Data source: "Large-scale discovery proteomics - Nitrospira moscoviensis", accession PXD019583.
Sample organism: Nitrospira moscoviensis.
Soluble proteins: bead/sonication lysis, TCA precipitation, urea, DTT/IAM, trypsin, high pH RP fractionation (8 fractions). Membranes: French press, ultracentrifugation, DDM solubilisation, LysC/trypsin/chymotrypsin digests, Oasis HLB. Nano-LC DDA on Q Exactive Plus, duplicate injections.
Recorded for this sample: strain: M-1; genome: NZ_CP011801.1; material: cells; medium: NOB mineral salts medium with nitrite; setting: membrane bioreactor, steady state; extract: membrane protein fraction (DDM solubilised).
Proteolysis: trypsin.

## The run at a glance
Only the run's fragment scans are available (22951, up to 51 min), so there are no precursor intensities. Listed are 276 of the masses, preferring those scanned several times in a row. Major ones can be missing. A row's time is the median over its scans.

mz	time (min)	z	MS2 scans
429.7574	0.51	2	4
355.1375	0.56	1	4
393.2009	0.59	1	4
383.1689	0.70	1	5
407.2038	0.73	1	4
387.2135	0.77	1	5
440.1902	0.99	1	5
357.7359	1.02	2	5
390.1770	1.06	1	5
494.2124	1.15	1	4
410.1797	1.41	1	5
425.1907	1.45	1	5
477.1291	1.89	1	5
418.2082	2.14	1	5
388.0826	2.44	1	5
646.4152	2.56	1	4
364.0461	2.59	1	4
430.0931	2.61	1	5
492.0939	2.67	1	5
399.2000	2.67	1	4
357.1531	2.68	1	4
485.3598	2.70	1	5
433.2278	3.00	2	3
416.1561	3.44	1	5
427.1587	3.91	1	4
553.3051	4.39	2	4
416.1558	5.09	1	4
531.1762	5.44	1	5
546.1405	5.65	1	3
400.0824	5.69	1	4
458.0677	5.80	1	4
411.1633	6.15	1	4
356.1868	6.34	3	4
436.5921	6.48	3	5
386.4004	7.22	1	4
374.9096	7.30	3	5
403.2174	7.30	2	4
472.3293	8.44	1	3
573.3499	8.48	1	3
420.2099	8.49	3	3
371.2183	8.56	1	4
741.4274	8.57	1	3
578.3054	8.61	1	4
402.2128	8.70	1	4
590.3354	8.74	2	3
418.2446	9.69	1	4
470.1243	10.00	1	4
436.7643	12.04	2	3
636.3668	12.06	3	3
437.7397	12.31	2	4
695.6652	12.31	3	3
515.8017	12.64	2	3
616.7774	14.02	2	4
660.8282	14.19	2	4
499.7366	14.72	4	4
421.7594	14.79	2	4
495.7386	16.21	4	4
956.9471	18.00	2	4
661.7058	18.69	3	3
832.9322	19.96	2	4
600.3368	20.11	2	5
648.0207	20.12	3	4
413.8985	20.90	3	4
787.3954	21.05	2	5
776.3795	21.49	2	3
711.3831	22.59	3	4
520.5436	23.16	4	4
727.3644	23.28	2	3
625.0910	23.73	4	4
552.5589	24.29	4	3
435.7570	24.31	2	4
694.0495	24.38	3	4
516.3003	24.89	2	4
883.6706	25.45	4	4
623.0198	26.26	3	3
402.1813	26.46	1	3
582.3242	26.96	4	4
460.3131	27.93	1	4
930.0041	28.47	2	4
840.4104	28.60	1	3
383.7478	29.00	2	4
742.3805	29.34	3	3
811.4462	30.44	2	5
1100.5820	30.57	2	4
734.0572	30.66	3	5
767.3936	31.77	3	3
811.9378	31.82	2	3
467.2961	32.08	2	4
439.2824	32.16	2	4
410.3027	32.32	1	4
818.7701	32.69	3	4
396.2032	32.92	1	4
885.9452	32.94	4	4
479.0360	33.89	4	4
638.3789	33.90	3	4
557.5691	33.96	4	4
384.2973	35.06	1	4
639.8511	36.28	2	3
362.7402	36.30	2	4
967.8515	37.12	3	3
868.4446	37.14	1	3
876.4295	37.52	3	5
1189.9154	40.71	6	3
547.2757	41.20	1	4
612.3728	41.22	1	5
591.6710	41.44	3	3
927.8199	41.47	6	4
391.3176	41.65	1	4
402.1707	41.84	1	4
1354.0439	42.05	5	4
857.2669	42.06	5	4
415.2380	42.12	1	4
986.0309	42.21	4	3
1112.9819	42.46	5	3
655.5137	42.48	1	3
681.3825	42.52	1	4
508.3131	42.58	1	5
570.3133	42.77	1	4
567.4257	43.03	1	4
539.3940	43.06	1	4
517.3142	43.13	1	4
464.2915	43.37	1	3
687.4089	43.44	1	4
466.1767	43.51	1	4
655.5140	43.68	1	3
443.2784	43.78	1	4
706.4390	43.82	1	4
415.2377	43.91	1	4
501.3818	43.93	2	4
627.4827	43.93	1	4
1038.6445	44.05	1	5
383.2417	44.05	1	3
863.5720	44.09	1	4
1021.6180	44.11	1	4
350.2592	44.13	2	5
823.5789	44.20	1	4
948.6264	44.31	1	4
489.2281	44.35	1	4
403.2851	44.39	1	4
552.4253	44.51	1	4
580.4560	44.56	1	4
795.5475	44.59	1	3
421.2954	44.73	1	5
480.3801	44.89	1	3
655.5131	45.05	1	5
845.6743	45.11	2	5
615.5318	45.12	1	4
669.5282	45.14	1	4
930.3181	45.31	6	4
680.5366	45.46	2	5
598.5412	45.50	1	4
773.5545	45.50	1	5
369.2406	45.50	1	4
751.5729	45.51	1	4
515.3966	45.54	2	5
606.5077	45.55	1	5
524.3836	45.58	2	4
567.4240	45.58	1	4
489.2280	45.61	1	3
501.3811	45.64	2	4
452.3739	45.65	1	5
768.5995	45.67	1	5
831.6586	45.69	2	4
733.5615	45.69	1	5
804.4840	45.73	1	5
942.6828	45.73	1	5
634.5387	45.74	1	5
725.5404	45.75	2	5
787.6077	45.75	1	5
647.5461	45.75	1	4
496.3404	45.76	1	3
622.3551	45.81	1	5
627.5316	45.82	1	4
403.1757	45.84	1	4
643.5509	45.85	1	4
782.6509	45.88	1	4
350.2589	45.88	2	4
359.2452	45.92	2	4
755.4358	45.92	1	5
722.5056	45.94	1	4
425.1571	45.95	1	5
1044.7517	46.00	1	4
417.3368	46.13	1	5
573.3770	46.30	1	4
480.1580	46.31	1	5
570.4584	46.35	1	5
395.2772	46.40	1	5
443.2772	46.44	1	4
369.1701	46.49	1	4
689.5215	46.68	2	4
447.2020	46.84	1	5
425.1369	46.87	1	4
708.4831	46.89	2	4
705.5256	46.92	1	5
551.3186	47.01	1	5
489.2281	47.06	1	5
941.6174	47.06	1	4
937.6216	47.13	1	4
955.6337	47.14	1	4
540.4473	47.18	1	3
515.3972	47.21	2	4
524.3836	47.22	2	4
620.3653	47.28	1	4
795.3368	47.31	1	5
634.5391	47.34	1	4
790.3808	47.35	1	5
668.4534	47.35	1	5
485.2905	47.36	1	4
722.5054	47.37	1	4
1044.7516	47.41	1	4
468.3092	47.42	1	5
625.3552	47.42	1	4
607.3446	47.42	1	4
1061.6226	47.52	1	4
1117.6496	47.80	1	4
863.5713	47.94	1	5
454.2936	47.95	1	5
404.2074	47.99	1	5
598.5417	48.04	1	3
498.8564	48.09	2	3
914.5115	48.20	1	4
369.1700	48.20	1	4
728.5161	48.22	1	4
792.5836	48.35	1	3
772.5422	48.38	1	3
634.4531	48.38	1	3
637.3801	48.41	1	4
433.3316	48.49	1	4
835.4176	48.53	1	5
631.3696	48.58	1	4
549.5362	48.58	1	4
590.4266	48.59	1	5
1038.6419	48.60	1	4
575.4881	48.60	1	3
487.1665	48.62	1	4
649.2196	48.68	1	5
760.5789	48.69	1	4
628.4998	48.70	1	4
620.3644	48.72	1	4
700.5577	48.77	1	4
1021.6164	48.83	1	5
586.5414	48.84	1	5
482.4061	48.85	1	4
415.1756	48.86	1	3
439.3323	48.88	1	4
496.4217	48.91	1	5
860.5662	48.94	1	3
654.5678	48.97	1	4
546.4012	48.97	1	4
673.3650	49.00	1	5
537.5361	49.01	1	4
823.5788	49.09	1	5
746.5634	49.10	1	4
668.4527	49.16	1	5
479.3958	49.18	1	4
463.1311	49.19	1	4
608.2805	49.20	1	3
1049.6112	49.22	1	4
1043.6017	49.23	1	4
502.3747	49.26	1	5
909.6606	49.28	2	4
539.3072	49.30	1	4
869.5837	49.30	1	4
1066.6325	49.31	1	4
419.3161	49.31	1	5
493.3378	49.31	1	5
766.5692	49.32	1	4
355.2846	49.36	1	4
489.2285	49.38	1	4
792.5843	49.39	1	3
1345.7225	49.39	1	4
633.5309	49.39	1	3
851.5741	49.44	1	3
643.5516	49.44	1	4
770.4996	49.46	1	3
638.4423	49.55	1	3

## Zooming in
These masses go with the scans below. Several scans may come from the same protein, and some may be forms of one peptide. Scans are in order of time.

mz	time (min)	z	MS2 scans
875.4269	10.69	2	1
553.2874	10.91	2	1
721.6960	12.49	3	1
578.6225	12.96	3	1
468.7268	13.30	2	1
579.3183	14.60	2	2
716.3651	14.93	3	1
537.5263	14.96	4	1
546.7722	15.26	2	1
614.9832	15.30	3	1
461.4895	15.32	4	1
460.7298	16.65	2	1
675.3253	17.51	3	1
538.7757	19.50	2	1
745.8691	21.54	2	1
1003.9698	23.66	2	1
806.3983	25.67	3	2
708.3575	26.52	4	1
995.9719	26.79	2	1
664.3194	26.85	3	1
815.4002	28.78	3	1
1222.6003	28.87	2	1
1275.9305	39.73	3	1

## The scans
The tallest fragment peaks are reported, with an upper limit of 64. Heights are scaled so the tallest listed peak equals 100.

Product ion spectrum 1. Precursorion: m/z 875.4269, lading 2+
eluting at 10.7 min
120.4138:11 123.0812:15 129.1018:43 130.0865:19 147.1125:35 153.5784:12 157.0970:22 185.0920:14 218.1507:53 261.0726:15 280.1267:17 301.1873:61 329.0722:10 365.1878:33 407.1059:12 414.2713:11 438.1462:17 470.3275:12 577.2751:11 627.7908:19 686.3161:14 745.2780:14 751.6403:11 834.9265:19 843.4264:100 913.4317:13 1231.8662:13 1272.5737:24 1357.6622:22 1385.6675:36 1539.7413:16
Match: SPSEERVGAGSGGTLM[+15.9949]AK [90%]
Protein: Peptidoglycan-associated protein (pal, A0A0K2GHI3)
Peaks accounted for:
m/z 129.1018: y1-H2O
m/z 130.0865: y1-NH3
m/z 147.1125: y1
m/z 157.0970: a2
m/z 185.0920: b2
m/z 218.1507: y2
m/z 301.1873: y3-CH4SO
m/z 365.1878: y3
m/z 414.2713: y4-CH4SO
m/z 577.2751: b13-H2O^2+
m/z 627.7908: b14-H2O^2+
m/z 686.3161: b6
m/z 843.4264: precursor-CH4SO^2+
m/z 913.4317: b9
m/z 1272.5737: b14
m/z 1357.6622: a15
m/z 1385.6675: b15
m/z 1539.7413: b17-CH4SO

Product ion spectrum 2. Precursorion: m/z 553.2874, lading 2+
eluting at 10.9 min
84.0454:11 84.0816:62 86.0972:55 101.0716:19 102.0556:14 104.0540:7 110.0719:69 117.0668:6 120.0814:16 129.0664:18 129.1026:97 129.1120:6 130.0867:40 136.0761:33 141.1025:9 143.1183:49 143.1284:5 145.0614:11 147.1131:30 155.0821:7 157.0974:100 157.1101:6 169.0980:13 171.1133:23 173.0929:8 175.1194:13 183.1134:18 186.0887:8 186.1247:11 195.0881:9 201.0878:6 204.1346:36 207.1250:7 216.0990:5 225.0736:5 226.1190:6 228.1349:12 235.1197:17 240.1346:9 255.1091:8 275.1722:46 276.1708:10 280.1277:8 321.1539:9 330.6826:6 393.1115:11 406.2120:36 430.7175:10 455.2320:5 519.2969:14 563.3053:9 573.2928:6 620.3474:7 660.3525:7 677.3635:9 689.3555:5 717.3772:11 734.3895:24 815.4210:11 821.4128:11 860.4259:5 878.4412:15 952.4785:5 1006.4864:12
Match: VGAGSGGTLMAK[+57.0215] [30%]; VGAGSGGTLM[+57.0215]AK [20%]; something else [50%]
Protein: Peptidoglycan-associated protein (pal, A0A0K2GHI3), if the peptide is right
Peaks accounted for (best match):
m/z 86.0972: Imm-L/I
m/z 101.0716: internal GA-CO
m/z 104.0540: Imm-M
m/z 117.0668: internal GS-CO
m/z 129.0664: internal GA
m/z 129.1026: a2
m/z 145.0614: internal GS
m/z 157.0974: b2
m/z 186.0887: internal GAG
m/z 186.1247: y1-H2O
m/z 204.1346: y1
m/z 216.0990: internal AGS
m/z 228.1349: b3
m/z 275.1722: y2
m/z 406.2120: y3
m/z 430.7175: y9-H2O^2+
m/z 519.2969: y4
m/z 620.3474: y5
m/z 677.3635: y6
m/z 734.3895: y7
m/z 821.4128: y8
m/z 860.4259: y9-H2O
m/z 878.4412: y9

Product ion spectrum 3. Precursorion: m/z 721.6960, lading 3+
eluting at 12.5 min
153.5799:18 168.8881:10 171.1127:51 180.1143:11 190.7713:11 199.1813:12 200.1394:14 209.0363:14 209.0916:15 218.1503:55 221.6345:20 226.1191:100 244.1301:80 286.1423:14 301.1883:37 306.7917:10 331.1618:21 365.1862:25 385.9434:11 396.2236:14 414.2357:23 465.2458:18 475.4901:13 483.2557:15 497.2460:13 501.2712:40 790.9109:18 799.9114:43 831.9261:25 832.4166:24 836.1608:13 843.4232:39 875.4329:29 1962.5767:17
Match: GLDKSPSEERVGAGSGGTLM[+15.9949]AK [90%]
Protein: Peptidoglycan-associated protein (pal, A0A0K2GHI3)
Peaks accounted for:
m/z 171.1127: b2
m/z 200.1394: y2-H2O
m/z 218.1503: y2
m/z 286.1423: b3
m/z 301.1883: y3-CH4SO
m/z 331.1618: internal DKS
m/z 365.1862: y3
m/z 396.2236: b4-H2O
m/z 414.2357: b4
m/z 483.2557: b5-H2O
m/z 501.2712: b5
m/z 799.9114: y17-CH4SO^2+
m/z 831.9261: y17^2+
m/z 843.4232: b18^2+
m/z 875.4329: y18^2+

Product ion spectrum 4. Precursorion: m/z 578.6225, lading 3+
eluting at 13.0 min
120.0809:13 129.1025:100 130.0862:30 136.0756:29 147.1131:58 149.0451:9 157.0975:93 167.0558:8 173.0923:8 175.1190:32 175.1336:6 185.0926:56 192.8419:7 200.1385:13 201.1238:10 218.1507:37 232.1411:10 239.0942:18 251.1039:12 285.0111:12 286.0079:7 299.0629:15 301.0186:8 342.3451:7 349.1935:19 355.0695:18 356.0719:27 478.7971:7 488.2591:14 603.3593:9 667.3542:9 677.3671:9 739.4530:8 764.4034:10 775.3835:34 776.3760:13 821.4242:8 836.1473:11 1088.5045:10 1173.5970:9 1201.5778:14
Compared with scan 1, the neutral mass is about 15.99 Da lighter. The peaks in common include that scan's b2, y1 and y2. Shifted by that mass: scan 1's y3 to 349.1935.
Match: SPSEERVGAGSGGTLMAK [90%]
Protein: Peptidoglycan-associated protein (pal, A0A0K2GHI3)
Peaks accounted for:
m/z 129.1025: y1-H2O
m/z 130.0862: y1-NH3
m/z 147.1131: y1
m/z 157.0975: a2
m/z 185.0926: b2
m/z 200.1385: y2-H2O
m/z 201.1238: y2-NH3
m/z 218.1507: y2
m/z 349.1935: y3
m/z 667.3542: y14^2+
m/z 677.3671: y7
m/z 764.4034: y8
m/z 775.3835: y16^2+
m/z 821.4242: y9

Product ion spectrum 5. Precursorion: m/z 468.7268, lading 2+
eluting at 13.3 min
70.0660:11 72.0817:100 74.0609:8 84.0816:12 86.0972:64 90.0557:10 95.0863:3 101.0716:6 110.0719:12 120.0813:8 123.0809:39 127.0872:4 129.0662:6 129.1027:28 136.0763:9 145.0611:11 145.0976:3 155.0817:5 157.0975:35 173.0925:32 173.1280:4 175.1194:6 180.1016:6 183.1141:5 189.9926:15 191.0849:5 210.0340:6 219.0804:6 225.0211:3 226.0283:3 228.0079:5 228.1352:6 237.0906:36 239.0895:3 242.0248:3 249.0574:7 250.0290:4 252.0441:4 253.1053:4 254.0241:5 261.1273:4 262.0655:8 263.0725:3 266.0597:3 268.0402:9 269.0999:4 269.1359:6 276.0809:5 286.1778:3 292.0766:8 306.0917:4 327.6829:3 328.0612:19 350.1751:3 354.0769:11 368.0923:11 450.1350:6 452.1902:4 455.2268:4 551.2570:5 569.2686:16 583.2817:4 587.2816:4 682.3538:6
Match: VGAGSGGTLM[+15.9949]A [99%]
Protein: Peptidoglycan-associated protein (pal, A0A0K2GHI3)
Peaks accounted for:
m/z 72.0817: Imm-V
m/z 74.0609: Imm-T
m/z 86.0972: Imm-L/I
m/z 90.0557: y1
m/z 101.0716: internal GA-CO
m/z 129.0662: internal GA
m/z 129.1027: a2
m/z 145.0611: internal GS
m/z 157.0975: b2
m/z 173.0925: y2-CH4SO
m/z 219.0804: y2-H2O
m/z 228.1352: b3
m/z 237.0906: y2
m/z 261.1273: internal LM[+15.9949]
m/z 286.1778: y3-CH4SO
m/z 350.1751: y3
m/z 569.2686: b8-H2O
m/z 587.2816: b8
m/z 682.3538: b9-H2O

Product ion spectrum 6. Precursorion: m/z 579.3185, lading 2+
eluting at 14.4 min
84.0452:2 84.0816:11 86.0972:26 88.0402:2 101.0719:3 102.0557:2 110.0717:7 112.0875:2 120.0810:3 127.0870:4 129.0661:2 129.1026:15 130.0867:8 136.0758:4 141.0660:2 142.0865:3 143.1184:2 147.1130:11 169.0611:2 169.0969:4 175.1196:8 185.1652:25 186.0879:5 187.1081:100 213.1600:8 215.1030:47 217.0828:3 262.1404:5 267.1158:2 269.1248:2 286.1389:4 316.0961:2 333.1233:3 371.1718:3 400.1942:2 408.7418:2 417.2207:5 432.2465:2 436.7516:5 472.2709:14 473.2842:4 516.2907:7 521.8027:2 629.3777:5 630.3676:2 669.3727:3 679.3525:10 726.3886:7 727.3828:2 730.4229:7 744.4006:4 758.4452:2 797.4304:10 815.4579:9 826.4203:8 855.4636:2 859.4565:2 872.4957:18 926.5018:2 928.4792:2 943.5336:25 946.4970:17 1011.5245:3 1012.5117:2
Match: DVAGGGLRGLDK [99%]
Protein: Peptidoglycan-associated protein (pal, A0A0K2GHI3)
Peaks accounted for:
m/z 84.0816: Imm-K-NH3
m/z 86.0972: Imm-L/I
m/z 88.0402: a1
m/z 101.0719: internal AG-CO
m/z 112.0875: Imm-R-NH3
m/z 129.0661: internal AG
m/z 129.1026: y1-H2O
m/z 130.0867: y1-NH3
m/z 147.1130: y1
m/z 187.1081: a2
m/z 215.1030: b2
m/z 262.1404: y2
m/z 286.1389: b3
m/z 432.2465: y4
m/z 436.7516: y9^2+
m/z 472.2709: y10^2+
m/z 521.8027: y11^2+
m/z 726.3886: b8
m/z 855.4636: y9-NH3
m/z 872.4957: y9
m/z 926.5018: y10-NH3
m/z 943.5336: y10
m/z 1011.5245: b11
Likely co-fragmented peptide: ANM[+15.9949]FYVNQR (2+), giving y1 175.1196, b2 186.0879, b3 333.1233, y3 417.2207, y4 516.2907, y5 679.3525, y6 826.4203

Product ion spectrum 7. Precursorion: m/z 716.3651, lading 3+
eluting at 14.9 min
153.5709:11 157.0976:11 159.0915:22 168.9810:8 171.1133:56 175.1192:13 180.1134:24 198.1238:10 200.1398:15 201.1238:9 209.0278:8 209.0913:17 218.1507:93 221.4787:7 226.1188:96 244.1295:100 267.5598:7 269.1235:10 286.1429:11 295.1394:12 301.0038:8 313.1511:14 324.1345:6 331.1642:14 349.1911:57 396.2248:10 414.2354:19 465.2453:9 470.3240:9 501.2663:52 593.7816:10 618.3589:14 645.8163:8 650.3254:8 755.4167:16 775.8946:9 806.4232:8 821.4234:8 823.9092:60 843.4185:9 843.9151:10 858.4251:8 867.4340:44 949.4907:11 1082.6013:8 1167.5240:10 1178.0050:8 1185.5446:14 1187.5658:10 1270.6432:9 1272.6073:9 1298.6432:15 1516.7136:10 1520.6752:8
Relative to scan 3, this peptide measures about 15.99 Da lighter. The peaks in common include that scan's b2, b3, b4, b5, b18^2+ and y2. Moved by the same mass, divided by the ion's charge: that scan's y3 to 349.1911, y18^2+ to 867.4340.
Match: GLDKSPSEERVGAGSGGTLMAK [90%]
Protein: Peptidoglycan-associated protein (pal, A0A0K2GHI3)
Peaks accounted for:
m/z 157.0976: internal VG
m/z 171.1133: b2
m/z 200.1398: y2-H2O
m/z 201.1238: y2-NH3
m/z 218.1507: y2
m/z 244.1295: internal DK
m/z 286.1429: b3
m/z 313.1511: internal DKS-H2O
m/z 331.1642: internal DKS
m/z 349.1911: y3
m/z 396.2248: b4-H2O
m/z 414.2354: b4
m/z 501.2663: b5
m/z 821.4234: y9
m/z 823.9092: y17^2+
m/z 843.4185: b18^2+
m/z 843.9151: b18^2+ 13C
m/z 858.4251: y18-H2O^2+
m/z 867.4340: y18^2+
m/z 949.4907: y11

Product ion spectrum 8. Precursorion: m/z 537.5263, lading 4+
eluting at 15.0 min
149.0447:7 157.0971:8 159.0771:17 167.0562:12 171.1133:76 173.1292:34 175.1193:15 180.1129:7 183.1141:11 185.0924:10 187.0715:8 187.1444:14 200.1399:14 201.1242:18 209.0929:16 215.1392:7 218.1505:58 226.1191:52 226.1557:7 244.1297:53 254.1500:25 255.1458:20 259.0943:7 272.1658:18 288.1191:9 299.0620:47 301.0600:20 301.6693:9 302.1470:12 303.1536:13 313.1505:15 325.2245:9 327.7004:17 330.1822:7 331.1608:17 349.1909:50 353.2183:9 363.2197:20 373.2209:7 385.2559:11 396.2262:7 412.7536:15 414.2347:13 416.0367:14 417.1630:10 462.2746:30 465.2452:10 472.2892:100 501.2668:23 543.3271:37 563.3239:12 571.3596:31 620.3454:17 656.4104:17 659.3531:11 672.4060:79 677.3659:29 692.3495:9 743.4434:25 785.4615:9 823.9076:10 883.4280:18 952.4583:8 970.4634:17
The same neutral mass as scan 7, at another charge and at about the same time. Shared peaks include that scan's b2, b4, b5, y2, y3 and y17^2+.
Match: GLDKSPSEERVGAGSGGTLMAK [90%]
Protein: Peptidoglycan-associated protein (pal, A0A0K2GHI3)
Peaks accounted for:
m/z 171.1133: b2
m/z 200.1399: y2-H2O
m/z 201.1242: y2-NH3
m/z 218.1505: y2
m/z 301.6693: y6-H2O^2+
m/z 313.1505: internal DKS-H2O
m/z 330.1822: y7-H2O^2+
m/z 331.1608: internal DKS
m/z 349.1909: y3
m/z 396.2262: b4-H2O
m/z 414.2347: b4
m/z 462.2746: y4
m/z 501.2668: b5
m/z 563.3239: y5
m/z 620.3454: y6
m/z 659.3531: y7-H2O
m/z 677.3659: y7
m/z 692.3495: b14^2+
m/z 823.9076: y17^2+
Likely co-fragmented peptide: TGEEIGITPR (2+), giving b2 159.0771, y1 175.1193, b3 288.1191, y3 373.2209, b4 417.1630, y5 543.3271, y6 656.4104

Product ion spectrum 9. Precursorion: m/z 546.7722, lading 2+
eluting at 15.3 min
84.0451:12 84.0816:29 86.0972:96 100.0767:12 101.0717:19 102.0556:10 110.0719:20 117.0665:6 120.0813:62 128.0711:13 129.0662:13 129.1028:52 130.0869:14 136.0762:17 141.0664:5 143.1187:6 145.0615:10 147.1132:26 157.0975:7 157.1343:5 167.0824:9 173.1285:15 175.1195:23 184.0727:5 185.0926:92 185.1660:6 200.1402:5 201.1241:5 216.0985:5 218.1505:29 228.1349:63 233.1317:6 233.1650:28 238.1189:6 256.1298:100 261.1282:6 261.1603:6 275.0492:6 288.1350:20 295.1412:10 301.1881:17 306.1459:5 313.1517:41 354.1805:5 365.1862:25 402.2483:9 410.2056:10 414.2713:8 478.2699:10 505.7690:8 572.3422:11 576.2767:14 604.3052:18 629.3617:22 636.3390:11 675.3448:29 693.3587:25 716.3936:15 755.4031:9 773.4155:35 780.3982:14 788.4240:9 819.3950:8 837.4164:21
Compared with scan 1, this peptide measures about 657.31 Da lighter. The peaks in common include scan 1's y1, y2 and y3. Shifted by that mass: that scan's b9 to 256.1298 (b3 here).
Match: [+27.9949]-VGAGSGGTLM[+15.9949]AK [90%]
Protein: Peptidoglycan-associated protein (pal, A0A0K2GHI3)
Peaks accounted for:
m/z 84.0816: Imm-K-NH3
m/z 86.0972: Imm-L/I
m/z 100.0767: a1
m/z 101.0717: internal GA-CO
m/z 117.0665: internal GS-CO
m/z 128.0711: b1
m/z 129.0662: internal GA
m/z 129.1028: y1-H2O
m/z 130.0869: y1-NH3
m/z 145.0615: internal GS
m/z 147.1132: y1
m/z 157.0975: a2
m/z 167.0824: b2-H2O
m/z 185.0926: b2
m/z 200.1402: y2-H2O
m/z 201.1241: y2-NH3
m/z 216.0985: internal AGS
m/z 218.1505: y2
m/z 228.1349: a3
m/z 233.1317: internal LM[+15.9949]-CO
m/z 238.1189: b3-H2O
m/z 256.1298: b3
m/z 261.1282: internal LM[+15.9949]
m/z 295.1412: b4-H2O
m/z 301.1881: y3-CH4SO
m/z 313.1517: b4
m/z 365.1862: y3
m/z 410.2056: y9-H2O^2+
m/z 414.2713: y4-CH4SO
m/z 478.2699: y4
m/z 572.3422: y6-CH4SO
m/z 629.3617: y7-CH4SO
m/z 636.3390: y6
m/z 675.3448: y7-H2O
m/z 693.3587: y7
m/z 716.3936: y8-CH4SO
m/z 773.4155: y9-CH4SO
m/z 780.3982: y8
m/z 837.4164: y9

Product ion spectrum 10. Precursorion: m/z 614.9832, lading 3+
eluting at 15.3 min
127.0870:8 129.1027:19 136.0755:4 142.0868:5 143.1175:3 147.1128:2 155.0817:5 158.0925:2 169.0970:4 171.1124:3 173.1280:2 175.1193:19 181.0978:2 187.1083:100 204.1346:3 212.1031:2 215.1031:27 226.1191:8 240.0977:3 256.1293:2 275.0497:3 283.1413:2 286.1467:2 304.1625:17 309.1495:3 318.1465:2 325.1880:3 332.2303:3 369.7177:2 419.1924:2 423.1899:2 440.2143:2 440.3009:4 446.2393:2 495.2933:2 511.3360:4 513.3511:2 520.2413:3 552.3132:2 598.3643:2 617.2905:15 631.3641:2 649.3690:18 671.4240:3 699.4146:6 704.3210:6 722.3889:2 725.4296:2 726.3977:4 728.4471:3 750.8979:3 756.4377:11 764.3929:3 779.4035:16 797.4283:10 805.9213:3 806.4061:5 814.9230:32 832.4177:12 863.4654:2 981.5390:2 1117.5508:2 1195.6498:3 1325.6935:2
Relative to scan 6, this peptide measures about 685.31 Da heavier. Recurring here: that scan's b2 and b8. Shifted by that mass, divided by the ion's charge: scan 6's y1 to 832.4177 (y7 here), y4 to 1117.5508 (y10 here), y9^2+ to 779.4035 (y15^2+ here), y10^2+ to 814.9230 (y16^2+ here).
Match: DVAGGGLRGLDKSPSEER [99%]
Protein: Peptidoglycan-associated protein (pal, A0A0K2GHI3)
Peaks accounted for:
m/z 143.1175: internal VA-CO
m/z 158.0925: y1-NH3
m/z 171.1124: internal VA
m/z 175.1193: y1
m/z 187.1083: a2
m/z 215.1031: b2
m/z 304.1625: y2
m/z 309.1495: y5^2+
m/z 520.2413: y4
m/z 617.2905: y5
m/z 704.3210: y6
m/z 722.3889: y13^2+
m/z 726.3977: b8
m/z 750.8979: y14^2+
m/z 779.4035: y15^2+
m/z 805.9213: y16-H2O^2+
m/z 806.4061: y16-NH3^2+
m/z 814.9230: y16^2+
m/z 832.4177: y7
m/z 1117.5508: y10
Likely co-fragmented peptide: RGLIASTGPQVDPGYKGK (3+), giving y1 147.1128, y2 204.1346, y3 332.2303, b4 440.3009, y4 495.2933, b5 511.3360, y5 552.3132, b6 598.3643, y6 649.3690, b7 699.4146, b8 756.4377, y7 764.3929, y8 863.4654, b12 1195.6498

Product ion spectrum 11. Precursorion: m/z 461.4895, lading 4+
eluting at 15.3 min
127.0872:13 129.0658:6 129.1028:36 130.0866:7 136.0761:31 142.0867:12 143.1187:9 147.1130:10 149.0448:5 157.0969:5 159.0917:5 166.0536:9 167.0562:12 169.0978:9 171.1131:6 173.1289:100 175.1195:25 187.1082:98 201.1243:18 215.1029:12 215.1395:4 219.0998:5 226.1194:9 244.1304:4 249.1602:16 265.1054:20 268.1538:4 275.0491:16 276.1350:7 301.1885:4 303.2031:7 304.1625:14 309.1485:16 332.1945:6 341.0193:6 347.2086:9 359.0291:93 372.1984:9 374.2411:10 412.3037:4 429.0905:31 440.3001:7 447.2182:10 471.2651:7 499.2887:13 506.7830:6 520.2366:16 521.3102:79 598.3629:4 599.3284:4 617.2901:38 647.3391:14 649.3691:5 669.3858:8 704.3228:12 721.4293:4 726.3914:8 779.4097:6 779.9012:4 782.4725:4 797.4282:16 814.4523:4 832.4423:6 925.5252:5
Same neutral mass as scan 10, in a different charge state and at about the same time. The peaks in common include that scan's b8, y1, y2, y4, y5, y5^2+, y6 and y15^2+.
Match: DVAGGGLRGLDKSPSEER [90%]
Protein: Peptidoglycan-associated protein (pal, A0A0K2GHI3)
Peaks accounted for:
m/z 175.1195: y1
m/z 187.1082: a2
m/z 215.1029: b2
m/z 304.1625: y2
m/z 309.1485: y5^2+
m/z 440.3001: internal LRGL
m/z 520.2366: y4
m/z 617.2901: y5
m/z 704.3228: y6
m/z 726.3914: b8
m/z 779.4097: y15^2+

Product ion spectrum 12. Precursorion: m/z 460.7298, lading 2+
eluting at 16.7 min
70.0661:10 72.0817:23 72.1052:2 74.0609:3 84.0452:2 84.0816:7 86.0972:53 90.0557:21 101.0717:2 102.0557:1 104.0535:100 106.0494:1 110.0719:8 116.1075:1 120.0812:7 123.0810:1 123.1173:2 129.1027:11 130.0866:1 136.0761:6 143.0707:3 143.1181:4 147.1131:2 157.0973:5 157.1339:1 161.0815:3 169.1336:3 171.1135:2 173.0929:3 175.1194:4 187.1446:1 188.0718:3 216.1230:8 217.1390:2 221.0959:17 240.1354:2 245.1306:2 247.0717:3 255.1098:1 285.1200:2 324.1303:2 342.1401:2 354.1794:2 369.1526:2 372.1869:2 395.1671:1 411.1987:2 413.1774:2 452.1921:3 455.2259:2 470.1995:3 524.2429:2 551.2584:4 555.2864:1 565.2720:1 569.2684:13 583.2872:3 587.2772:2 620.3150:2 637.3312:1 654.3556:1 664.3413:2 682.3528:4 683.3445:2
Against scan 5, the neutral mass is about 15.99 Da lighter. The peaks in common include that scan's b2, b8 and y1. Shifted by that mass: that scan's y2 to 221.0959.
Match: VGAGSGGTLMA [99%]
Protein: Peptidoglycan-associated protein (pal, A0A0K2GHI3)
Peaks accounted for:
m/z 72.0817: Imm-V
m/z 74.0609: Imm-T
m/z 86.0972: Imm-L/I
m/z 90.0557: y1
m/z 104.0535: Imm-M
m/z 129.1027: a2
m/z 157.0973: b2
m/z 217.1390: internal LM-CO
m/z 221.0959: y2
m/z 245.1306: internal LM
m/z 354.1794: b5-H2O
m/z 372.1869: b5
m/z 411.1987: b6-H2O
m/z 569.2684: b8-H2O
m/z 587.2772: b8
m/z 682.3528: b9-H2O

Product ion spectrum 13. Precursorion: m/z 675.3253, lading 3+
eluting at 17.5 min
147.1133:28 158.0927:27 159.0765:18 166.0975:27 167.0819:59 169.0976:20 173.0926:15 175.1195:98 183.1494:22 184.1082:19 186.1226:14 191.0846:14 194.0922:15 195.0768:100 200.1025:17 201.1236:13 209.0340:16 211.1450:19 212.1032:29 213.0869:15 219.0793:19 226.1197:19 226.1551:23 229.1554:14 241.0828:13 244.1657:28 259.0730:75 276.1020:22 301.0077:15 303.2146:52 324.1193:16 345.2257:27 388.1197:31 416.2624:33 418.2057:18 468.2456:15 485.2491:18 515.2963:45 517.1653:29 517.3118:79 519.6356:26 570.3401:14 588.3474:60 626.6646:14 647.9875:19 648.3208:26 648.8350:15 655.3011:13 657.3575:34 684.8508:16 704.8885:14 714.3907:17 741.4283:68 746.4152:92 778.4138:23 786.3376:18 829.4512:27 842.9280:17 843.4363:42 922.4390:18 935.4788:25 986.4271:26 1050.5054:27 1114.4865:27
Match: QM[+15.9949]EEIRAEQM[+15.9949]ASATAGLR [90%]
Protein: Peptidoglycan-associated protein (pal, A0A0K2GHI3)
Peaks accounted for:
m/z 158.0927: y1-NH3
m/z 175.1195: y1
m/z 212.1032: b2-CH4SO
m/z 259.0730: b2-NH3
m/z 276.1020: b2
m/z 345.2257: y3
m/z 388.1197: b3-NH3
m/z 416.2624: y4
m/z 485.2491: internal RAEQ
m/z 517.1653: b4-NH3
m/z 517.3118: y5
m/z 570.3401: y6-H2O
m/z 588.3474: y6
m/z 746.4152: y8
m/z 829.4512: y9-CH4SO
m/z 986.4271: b8-NH3
m/z 1114.4865: b9-NH3

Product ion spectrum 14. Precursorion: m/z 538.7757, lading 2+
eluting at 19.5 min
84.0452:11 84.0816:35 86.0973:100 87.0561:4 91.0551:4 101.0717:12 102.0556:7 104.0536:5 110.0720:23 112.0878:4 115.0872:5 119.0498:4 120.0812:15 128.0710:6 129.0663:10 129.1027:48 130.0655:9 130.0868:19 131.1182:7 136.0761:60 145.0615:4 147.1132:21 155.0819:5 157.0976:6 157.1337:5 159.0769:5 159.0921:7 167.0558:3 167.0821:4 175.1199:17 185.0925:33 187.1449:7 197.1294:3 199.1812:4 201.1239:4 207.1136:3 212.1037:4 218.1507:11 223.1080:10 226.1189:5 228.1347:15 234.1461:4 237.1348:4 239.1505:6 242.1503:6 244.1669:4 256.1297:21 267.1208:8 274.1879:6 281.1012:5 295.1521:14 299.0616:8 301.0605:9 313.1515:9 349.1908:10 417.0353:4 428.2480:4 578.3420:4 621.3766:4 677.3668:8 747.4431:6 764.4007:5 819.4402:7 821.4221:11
Relative to scan 9, the neutral mass is about 15.99 Da lighter. Shared peaks include that scan's b1, b2, b3, b4, y1 and y2. Shifted by that mass: scan 9's y3 to 349.1908, y7 to 677.3668, y8 to 764.4007, y9 to 821.4221.
Match: [+27.9949]-VGAGSGGTLMAK [90%]
Protein: Peptidoglycan-associated protein (pal, A0A0K2GHI3)
Peaks accounted for:
m/z 84.0816: Imm-K-NH3
m/z 86.0973: Imm-L/I
m/z 104.0536: Imm-M
m/z 128.0710: b1
m/z 129.1027: y1-H2O
m/z 130.0868: y1-NH3
m/z 147.1132: y1
m/z 157.0976: a2
m/z 167.0821: b2-H2O
m/z 185.0925: b2
m/z 201.1239: y2-NH3
m/z 218.1507: y2
m/z 228.1347: a3
m/z 256.1297: b3
m/z 313.1515: b4
m/z 349.1908: y3
m/z 677.3668: y7
m/z 764.4007: y8
m/z 821.4221: y9

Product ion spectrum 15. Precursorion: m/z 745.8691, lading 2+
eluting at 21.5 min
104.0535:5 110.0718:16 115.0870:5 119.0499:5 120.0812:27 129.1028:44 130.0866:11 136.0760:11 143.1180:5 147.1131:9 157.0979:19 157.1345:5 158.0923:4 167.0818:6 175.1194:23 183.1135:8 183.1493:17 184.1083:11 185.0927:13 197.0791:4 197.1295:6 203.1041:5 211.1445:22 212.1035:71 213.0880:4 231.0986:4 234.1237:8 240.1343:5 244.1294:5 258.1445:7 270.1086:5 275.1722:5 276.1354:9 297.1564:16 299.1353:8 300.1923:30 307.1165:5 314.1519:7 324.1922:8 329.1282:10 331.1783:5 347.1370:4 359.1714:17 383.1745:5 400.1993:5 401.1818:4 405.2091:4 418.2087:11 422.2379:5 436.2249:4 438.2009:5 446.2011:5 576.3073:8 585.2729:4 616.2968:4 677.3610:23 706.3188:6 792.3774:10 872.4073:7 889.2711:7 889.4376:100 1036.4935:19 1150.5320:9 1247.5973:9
Match: GVSPNFPDTSLSNR [99%]
Protein: Peptidoglycan-associated protein (pal, A0A0K2GHI3)
Peaks accounted for:
m/z 120.0812: Imm-F
m/z 129.1028: a2
m/z 157.0979: b2
m/z 158.0923: y1-NH3
m/z 167.0818: internal SP-H2O
m/z 175.1194: y1
m/z 184.1083: internal PN-CO
m/z 185.0927: internal SP
m/z 212.1035: internal PN
m/z 213.0880: internal PD
m/z 244.1294: b3
m/z 299.1353: internal SPN
m/z 359.1714: y3-NH3
m/z 436.2249: y8-H2O^2+
m/z 438.2009: b5-NH3
m/z 446.2011: internal SPNF
m/z 576.3073: y5
m/z 585.2729: b6-NH3
m/z 677.3610: y6
m/z 792.3774: y7
m/z 872.4073: y8-NH3
m/z 889.4376: y8
m/z 1036.4935: y9
m/z 1150.5320: y10
m/z 1247.5973: y11

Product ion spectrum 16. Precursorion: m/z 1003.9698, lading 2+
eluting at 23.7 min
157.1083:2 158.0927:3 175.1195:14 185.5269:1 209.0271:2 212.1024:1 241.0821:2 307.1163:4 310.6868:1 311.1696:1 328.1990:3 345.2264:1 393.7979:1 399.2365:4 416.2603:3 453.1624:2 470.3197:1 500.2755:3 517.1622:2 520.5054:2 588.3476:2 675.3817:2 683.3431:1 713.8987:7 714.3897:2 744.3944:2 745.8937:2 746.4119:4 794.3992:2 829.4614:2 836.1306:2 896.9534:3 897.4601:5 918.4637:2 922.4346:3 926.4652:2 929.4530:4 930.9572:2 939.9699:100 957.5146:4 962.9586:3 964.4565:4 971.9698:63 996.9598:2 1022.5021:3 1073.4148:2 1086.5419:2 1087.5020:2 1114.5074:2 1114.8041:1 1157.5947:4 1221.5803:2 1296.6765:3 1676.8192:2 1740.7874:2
Compared with scan 13, this peptide measures about 17.03 Da lighter. The peaks in common include scan 13's y1, y3, y4, y6 and y8.
Match: [-17.0265]-QM[+15.9949]EEIRAEQM[+15.9949]ASATAGLR [90%]
Protein: Peptidoglycan-associated protein (pal, A0A0K2GHI3)
Peaks accounted for:
m/z 157.1083: y1-H2O
m/z 158.0927: y1-NH3
m/z 175.1195: y1
m/z 328.1990: y3-NH3
m/z 345.2264: y3
m/z 399.2365: y4-NH3
m/z 416.2603: y4
m/z 453.1624: b4-CH4SO
m/z 517.1622: b4
m/z 588.3476: y6
m/z 675.3817: y7
m/z 713.8987: y14-CH4SO^2+
m/z 745.8937: y14^2+
m/z 746.4119: y8
m/z 922.4346: b8-CH4SO
m/z 957.5146: y10-CH4SO
m/z 971.9698: precursor-CH4SO^2+
m/z 1157.5947: y12-CH4SO
m/z 1221.5803: y12

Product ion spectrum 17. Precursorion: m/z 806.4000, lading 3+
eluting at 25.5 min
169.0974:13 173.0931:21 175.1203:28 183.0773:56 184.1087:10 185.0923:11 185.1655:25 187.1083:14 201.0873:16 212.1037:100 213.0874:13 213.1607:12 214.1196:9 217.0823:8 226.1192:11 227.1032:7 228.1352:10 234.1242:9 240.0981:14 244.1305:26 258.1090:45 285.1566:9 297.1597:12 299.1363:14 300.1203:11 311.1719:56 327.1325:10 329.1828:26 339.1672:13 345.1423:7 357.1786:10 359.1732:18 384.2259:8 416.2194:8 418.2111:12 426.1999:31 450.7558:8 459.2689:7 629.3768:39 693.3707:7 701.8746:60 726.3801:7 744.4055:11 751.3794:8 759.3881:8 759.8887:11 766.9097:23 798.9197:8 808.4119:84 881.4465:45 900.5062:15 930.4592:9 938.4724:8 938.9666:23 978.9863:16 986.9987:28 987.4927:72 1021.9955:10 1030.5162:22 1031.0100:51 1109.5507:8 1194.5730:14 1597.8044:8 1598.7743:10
Match: EAGVSPN[+0.9840]FPDTSLSNRDVAGGGLR [45%]; EAGVSPNFPDTSLSN[+0.9840]RDVAGGGLR [40%]; something else [15%]
Protein: Peptidoglycan-associated protein (pal, A0A0K2GHI3)
Peaks accounted for (best match):
m/z 169.0974: internal VS-H2O
m/z 173.0931: a2
m/z 175.1203: y1
m/z 183.0773: b2-H2O
m/z 185.0923: internal SP
m/z 187.1083: internal VS
m/z 201.0873: b2
m/z 213.0874: internal PN[+0.9840]
m/z 217.0823: internal DT
m/z 226.1192: internal GVS-H2O
m/z 228.1352: internal AGV
m/z 240.0981: b3-H2O
m/z 244.1305: internal GVS
m/z 258.1090: b3
m/z 285.1566: internal VAGG
m/z 300.1203: internal SPN[+0.9840]
m/z 329.1828: a4
m/z 339.1672: b4-H2O
m/z 357.1786: b4
m/z 426.1999: b5-H2O
m/z 450.7558: y9^2+
m/z 459.2689: y5
m/z 629.3768: y7
m/z 693.3707: y14-NH3^2+
m/z 701.8746: y14^2+
m/z 744.4055: y8
m/z 759.3881: y15^2+
m/z 759.8887: y15^2+ 13C
m/z 798.9197: y16-H2O^2+
m/z 881.4465: y17^2+
m/z 900.5062: y9
m/z 930.4592: y18-NH3^2+
m/z 938.9666: y18^2+
m/z 978.9863: y19-NH3^2+
m/z 987.4927: y19^2+
m/z 1021.9955: y20-H2O^2+
m/z 1031.0100: y20^2+
m/z 1597.8044: y16-NH3

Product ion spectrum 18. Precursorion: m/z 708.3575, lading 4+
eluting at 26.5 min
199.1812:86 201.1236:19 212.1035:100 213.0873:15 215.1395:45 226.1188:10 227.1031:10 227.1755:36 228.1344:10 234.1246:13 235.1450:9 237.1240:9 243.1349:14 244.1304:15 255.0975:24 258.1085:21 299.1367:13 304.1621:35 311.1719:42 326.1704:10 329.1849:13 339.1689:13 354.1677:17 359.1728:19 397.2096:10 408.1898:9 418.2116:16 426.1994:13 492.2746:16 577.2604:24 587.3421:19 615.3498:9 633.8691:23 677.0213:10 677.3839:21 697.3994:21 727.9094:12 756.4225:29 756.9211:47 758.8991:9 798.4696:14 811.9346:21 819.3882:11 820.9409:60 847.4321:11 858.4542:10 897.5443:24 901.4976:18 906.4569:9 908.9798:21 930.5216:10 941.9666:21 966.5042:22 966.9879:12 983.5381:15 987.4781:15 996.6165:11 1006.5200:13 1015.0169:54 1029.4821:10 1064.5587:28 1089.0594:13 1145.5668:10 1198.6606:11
Match: EAGVSPNFPDTSLSN[+0.9840]RDVAGGGLRGLDK [65%]; something else [35%]
Protein: Peptidoglycan-associated protein (pal, A0A0K2GHI3), if the peptide is right
Peaks accounted for:
m/z 244.1304: y2-H2O
m/z 258.1085: b3
m/z 339.1689: b4-H2O
m/z 426.1994: b5-H2O
m/z 677.0213: y20^3+
m/z 819.3882: b25^3+
m/z 858.4542: y17^2+
m/z 908.9798: y18^2+
m/z 966.5042: y19^2+
m/z 1006.5200: y20-NH3^2+
m/z 1015.0169: y20^2+
m/z 1145.5668: y22^2+

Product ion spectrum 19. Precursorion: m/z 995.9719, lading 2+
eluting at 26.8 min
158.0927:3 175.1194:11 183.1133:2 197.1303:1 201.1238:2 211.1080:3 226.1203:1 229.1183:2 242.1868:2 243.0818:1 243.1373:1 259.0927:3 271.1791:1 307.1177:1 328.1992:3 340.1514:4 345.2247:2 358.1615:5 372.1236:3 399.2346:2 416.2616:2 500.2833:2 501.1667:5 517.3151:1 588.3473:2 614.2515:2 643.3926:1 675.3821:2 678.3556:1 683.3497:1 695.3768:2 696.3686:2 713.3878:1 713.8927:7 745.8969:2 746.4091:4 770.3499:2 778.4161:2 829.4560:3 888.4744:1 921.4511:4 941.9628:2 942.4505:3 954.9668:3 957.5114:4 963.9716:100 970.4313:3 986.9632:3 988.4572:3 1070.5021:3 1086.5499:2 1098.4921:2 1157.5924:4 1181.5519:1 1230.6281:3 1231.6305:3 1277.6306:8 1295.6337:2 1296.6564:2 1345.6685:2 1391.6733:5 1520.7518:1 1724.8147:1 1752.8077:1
Against scan 16, the neutral mass is about 16.00 Da lighter. The peaks in common include scan 16's y1, y3, y4, y6, y7, y8 and y14^2+. Shifted by that mass: scan 16's b4 to 501.1667.
Match: [-17.0265]-QMEEIRAEQM[+15.9949]ASATAGLR [99%]
Protein: Peptidoglycan-associated protein (pal, A0A0K2GHI3)
Peaks accounted for:
m/z 158.0927: y1-NH3
m/z 175.1194: y1
m/z 243.0818: b2
m/z 271.1791: y2-NH3
m/z 328.1992: y3-NH3
m/z 345.2247: y3
m/z 372.1236: b3
m/z 399.2346: y4-NH3
m/z 416.2616: y4
m/z 500.2833: y5-NH3
m/z 501.1667: b4
m/z 517.3151: y5
m/z 588.3473: y6
m/z 614.2515: b5
m/z 675.3821: y7
m/z 713.8927: y14-CH4SO^2+
m/z 745.8969: y14^2+
m/z 746.4091: y8
m/z 770.3499: b6
m/z 829.4560: y9-CH4SO
m/z 957.5114: y10-CH4SO
m/z 963.9716: precursor-CH4SO^2+
m/z 970.4313: b8
m/z 986.9632: precursor-H2O^2+
m/z 1070.5021: a9
m/z 1086.5499: y11-CH4SO
m/z 1098.4921: b9
m/z 1157.5924: y12-CH4SO
Likely co-fragmented peptide: EVELKNPYENMGAQLVR (2+), giving b2 229.1183, b3 358.1615, y6 643.3926, b6 713.3878, y8 888.4744, y11 1277.6306, y12 1391.6733

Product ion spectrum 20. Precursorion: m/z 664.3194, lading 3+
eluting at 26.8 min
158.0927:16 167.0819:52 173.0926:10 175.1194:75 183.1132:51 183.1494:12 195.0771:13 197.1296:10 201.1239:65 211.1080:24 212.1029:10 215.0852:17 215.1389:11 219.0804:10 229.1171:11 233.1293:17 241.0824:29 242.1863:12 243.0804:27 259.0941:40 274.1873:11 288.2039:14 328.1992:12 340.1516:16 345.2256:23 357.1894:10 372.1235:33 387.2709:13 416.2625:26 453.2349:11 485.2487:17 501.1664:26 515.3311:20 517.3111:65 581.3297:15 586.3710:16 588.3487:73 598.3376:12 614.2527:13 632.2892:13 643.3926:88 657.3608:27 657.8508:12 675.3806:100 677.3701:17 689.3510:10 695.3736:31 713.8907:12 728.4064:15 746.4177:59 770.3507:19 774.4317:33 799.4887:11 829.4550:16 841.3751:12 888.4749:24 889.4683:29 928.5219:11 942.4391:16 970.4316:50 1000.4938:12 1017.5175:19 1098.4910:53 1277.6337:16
The same neutral mass as scan 19, in a different charge state and at about the same time. Shared peaks include scan 19's b9, y1, y3, y4, y5, y6, y7 and y8.
Match: [-17.0265]-QMEEIRAEQM[+15.9949]ASATAGLR [99%]
Protein: Peptidoglycan-associated protein (pal, A0A0K2GHI3)
Peaks accounted for:
m/z 158.0927: y1-NH3
m/z 173.0926: internal AT
m/z 175.1194: y1
m/z 215.0852: a2
m/z 219.0804: internal M[+15.9949]A
m/z 241.0824: internal EE-H2O
m/z 243.0804: b2
m/z 259.0941: internal EE
m/z 288.2039: y2
m/z 328.1992: y3-NH3
m/z 345.2256: y3
m/z 357.1894: internal RAE
m/z 372.1235: b3
m/z 416.2625: y4
m/z 485.2487: internal RAEQ
m/z 501.1664: b4
m/z 517.3111: y5
m/z 588.3487: y6
m/z 614.2527: b5
m/z 675.3806: y7
m/z 689.3510: y13^2+
m/z 728.4064: y8-H2O
m/z 746.4177: y8
m/z 770.3507: b6
m/z 829.4550: y9-CH4SO
m/z 942.4391: a8
m/z 970.4316: b8
m/z 1098.4910: b9
Likely co-fragmented peptide: EVELKNPYENMGAQLVR (3+), giving b2 229.1171, y2 274.1873, y3 387.2709, y4 515.3311, y5 586.3710, y6 643.3926, y7 774.4317, y8 888.4749, y9 1017.5175, y11 1277.6337

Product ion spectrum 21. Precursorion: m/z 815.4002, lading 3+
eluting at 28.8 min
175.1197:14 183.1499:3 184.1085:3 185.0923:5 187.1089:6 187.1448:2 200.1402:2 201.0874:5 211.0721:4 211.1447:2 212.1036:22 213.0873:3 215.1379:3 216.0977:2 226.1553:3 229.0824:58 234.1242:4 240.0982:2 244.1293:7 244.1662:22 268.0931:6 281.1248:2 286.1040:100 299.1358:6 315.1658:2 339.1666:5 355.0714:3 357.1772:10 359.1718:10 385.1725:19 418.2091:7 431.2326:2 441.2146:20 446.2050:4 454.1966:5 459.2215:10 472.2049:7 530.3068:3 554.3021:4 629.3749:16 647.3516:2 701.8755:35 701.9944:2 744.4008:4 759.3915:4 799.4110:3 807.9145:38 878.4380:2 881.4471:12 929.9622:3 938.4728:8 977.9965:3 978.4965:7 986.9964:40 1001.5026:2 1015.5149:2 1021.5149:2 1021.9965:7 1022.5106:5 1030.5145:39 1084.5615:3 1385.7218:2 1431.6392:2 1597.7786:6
Match: [+27.9949]-EAGVSPNFPDTSLSNRDVAGGGLR [90%]
Protein: Peptidoglycan-associated protein (pal, A0A0K2GHI3)
Peaks accounted for:
m/z 175.1197: y1
m/z 184.1085: internal PN-CO
m/z 185.0923: internal SP
m/z 187.1089: internal VS
m/z 201.0874: a2
m/z 211.0721: b2-H2O
m/z 212.1036: internal PN
m/z 213.0873: internal PD
m/z 229.0824: b2
m/z 244.1293: internal GVS
m/z 268.0931: b3-H2O
m/z 281.1248: internal SPN-H2O
m/z 286.1040: b3
m/z 299.1358: internal SPN
m/z 315.1658: internal LSN
m/z 357.1772: a4
m/z 359.1718: internal PNF
m/z 385.1725: b4
m/z 446.2050: internal SPNF
m/z 454.1966: b5-H2O
m/z 472.2049: b5
m/z 530.3068: y6
m/z 629.3749: y7
m/z 701.8755: y14^2+
m/z 744.4008: y8
m/z 759.3915: y15^2+
m/z 807.9145: y16^2+
m/z 881.4471: y17^2+
m/z 929.9622: y18-NH3^2+
m/z 938.4728: y18^2+
m/z 977.9965: y19-H2O^2+
m/z 978.4965: y19-H2O^2+ 13C
m/z 986.9964: y19^2+
m/z 1021.5149: y20-H2O^2+
m/z 1021.9965: y20-NH3^2+
m/z 1030.5145: y20^2+
m/z 1084.5615: y11-NH3
m/z 1385.7218: y14-NH3

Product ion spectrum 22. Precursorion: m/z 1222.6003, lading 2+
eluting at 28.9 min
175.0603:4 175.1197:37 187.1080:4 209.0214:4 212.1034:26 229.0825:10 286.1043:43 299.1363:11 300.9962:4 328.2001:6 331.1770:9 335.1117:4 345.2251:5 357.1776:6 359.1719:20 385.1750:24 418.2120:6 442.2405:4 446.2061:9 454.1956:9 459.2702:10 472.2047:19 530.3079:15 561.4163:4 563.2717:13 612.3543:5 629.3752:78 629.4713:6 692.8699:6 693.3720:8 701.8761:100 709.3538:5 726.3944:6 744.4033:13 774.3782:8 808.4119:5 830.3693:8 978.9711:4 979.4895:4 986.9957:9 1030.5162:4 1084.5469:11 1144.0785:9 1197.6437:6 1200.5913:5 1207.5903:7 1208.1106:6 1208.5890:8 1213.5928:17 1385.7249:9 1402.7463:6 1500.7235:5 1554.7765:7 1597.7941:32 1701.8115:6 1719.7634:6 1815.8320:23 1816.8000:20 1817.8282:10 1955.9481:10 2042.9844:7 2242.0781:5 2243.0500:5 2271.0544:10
Same neutral mass as scan 21, in a different charge state and at about the same time. Shared peaks include that scan's b5, y1, y6, y7, y8, y14^2+, y19^2+ and y20^2+.
Match: [+27.9949]-EAGVSPNFPDTSLSNRDVAGGGLR [90%]
Protein: Peptidoglycan-associated protein (pal, A0A0K2GHI3)
Peaks accounted for:
m/z 175.1197: y1
m/z 187.1080: internal VS
m/z 212.1034: internal PN
m/z 229.0825: b2
m/z 286.1043: b3
m/z 299.1363: internal SPN
m/z 328.2001: y3-NH3
m/z 345.2251: y3
m/z 357.1776: a4
m/z 359.1719: internal PNF
m/z 385.1750: b4
m/z 442.2405: y5-NH3
m/z 446.2061: internal SPNF
m/z 454.1956: b5-H2O
m/z 459.2702: y5
m/z 472.2047: b5
m/z 530.3079: y6
m/z 612.3543: y7-NH3
m/z 629.3752: y7
m/z 692.8699: y14-H2O^2+
m/z 693.3720: y14-H2O^2+ 13C
m/z 701.8761: y14^2+
m/z 726.3944: y8-H2O
m/z 744.4033: y8
m/z 830.3693: b8
m/z 986.9957: y19^2+
m/z 1030.5162: y20^2+
m/z 1084.5469: y11-NH3
m/z 1144.0785: y23^2+
m/z 1197.6437: y12-NH3
m/z 1213.5928: precursor-H2O^2+
m/z 1385.7249: y14-NH3
m/z 1402.7463: y14
m/z 1597.7941: y16-NH3
m/z 1815.8320: b17
m/z 1955.9481: y19-NH3
m/z 2042.9844: y20-NH3

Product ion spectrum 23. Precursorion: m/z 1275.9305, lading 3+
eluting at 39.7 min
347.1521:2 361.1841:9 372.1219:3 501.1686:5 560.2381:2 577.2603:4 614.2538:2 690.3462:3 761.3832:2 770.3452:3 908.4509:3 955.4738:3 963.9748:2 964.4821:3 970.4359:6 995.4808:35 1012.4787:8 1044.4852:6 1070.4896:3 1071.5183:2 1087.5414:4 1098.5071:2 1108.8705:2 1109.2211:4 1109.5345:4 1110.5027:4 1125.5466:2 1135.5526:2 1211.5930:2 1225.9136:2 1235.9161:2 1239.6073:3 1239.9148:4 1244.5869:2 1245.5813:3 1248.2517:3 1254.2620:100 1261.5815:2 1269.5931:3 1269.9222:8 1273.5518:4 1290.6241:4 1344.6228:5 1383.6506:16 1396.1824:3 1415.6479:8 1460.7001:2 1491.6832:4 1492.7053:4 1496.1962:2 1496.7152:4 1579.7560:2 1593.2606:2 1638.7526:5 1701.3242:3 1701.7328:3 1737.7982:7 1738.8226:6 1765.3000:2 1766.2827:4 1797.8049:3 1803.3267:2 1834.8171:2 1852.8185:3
Match: QMEEIRAEQMASATAGLRDVFFAYDSFAISEEGR [90%]
Protein: Peptidoglycan-associated protein (pal, A0A0K2GHI3)
Peaks accounted for:
m/z 361.1841: y3
m/z 372.1219: b3-NH3
m/z 501.1686: b4-NH3
m/z 560.2381: y5-NH3
m/z 577.2603: y5
m/z 614.2538: b5-NH3
m/z 690.3462: y6
m/z 761.3832: y7
m/z 770.3452: b6-NH3
m/z 908.4509: y8
m/z 970.4359: b8-NH3
m/z 995.4808: y9
m/z 1098.5071: b9-NH3
m/z 1110.5027: y10
m/z 1125.5466: y20^2+
m/z 1211.5930: y22^2+
m/z 1269.9222: precursor-H2O^3+
m/z 1290.6241: y24^2+
m/z 1344.6228: y12
m/z 1491.6832: y13
m/z 1638.7526: y14
m/z 1737.7982: y15
m/z 1834.8171: y16-H2O
m/z 1852.8185: y16

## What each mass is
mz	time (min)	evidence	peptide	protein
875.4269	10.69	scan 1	SPSEERVGAGSGGTLM[+15.9949]AK	pal
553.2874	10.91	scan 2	VGAGSGGTLMAK[+57.0215] (only a guess)	pal, if the peptide is right
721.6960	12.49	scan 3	GLDKSPSEERVGAGSGGTLM[+15.9949]AK	pal
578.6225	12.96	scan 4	SPSEERVGAGSGGTLMAK	pal
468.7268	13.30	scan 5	VGAGSGGTLM[+15.9949]A	pal
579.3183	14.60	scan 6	DVAGGGLRGLDK	pal
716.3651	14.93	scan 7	GLDKSPSEERVGAGSGGTLMAK	pal
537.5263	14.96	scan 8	GLDKSPSEERVGAGSGGTLMAK	pal
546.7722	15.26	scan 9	[+27.9949]-VGAGSGGTLM[+15.9949]AK	pal
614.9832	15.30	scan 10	DVAGGGLRGLDKSPSEER	pal
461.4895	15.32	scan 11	DVAGGGLRGLDKSPSEER	pal
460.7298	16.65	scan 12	VGAGSGGTLMA	pal
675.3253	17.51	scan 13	QM[+15.9949]EEIRAEQM[+15.9949]ASATAGLR	pal
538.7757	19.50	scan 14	[+27.9949]-VGAGSGGTLMAK	pal
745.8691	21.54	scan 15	GVSPNFPDTSLSNR	pal
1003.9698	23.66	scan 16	[-17.0265]-QM[+15.9949]EEIRAEQM[+15.9949]ASATAGLR	pal
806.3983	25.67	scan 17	EAGVSPN[+0.9840]FPDTSLSNRDVAGGGLR (site uncertain)	pal
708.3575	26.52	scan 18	EAGVSPNFPDTSLSN[+0.9840]RDVAGGGLRGLDK (uncertain)	pal, if the peptide is right
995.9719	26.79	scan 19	[-17.0265]-QMEEIRAEQM[+15.9949]ASATAGLR	pal
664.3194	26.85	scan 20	[-17.0265]-QMEEIRAEQM[+15.9949]ASATAGLR	pal
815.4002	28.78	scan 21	[+27.9949]-EAGVSPNFPDTSLSNRDVAGGGLR	pal
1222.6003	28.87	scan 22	[+27.9949]-EAGVSPNFPDTSLSNRDVAGGGLR	pal
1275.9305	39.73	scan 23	QMEEIRAEQMASATAGLRDVFFAYDSFAISEEGR	pal

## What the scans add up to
- Scans 1, 3, 4, 5, 6, 7, 8, 9, 10, 11, 12, 13, 14, 15, 16, 17, 19, 20, 21, 22 and 23: 10 peptides of Peptidoglycan-associated protein (pal, A0A0K2GHI3). These scans cover residues 67-112 and 121-154 of its 246 residues. Scans 2 and 18 may belong here too.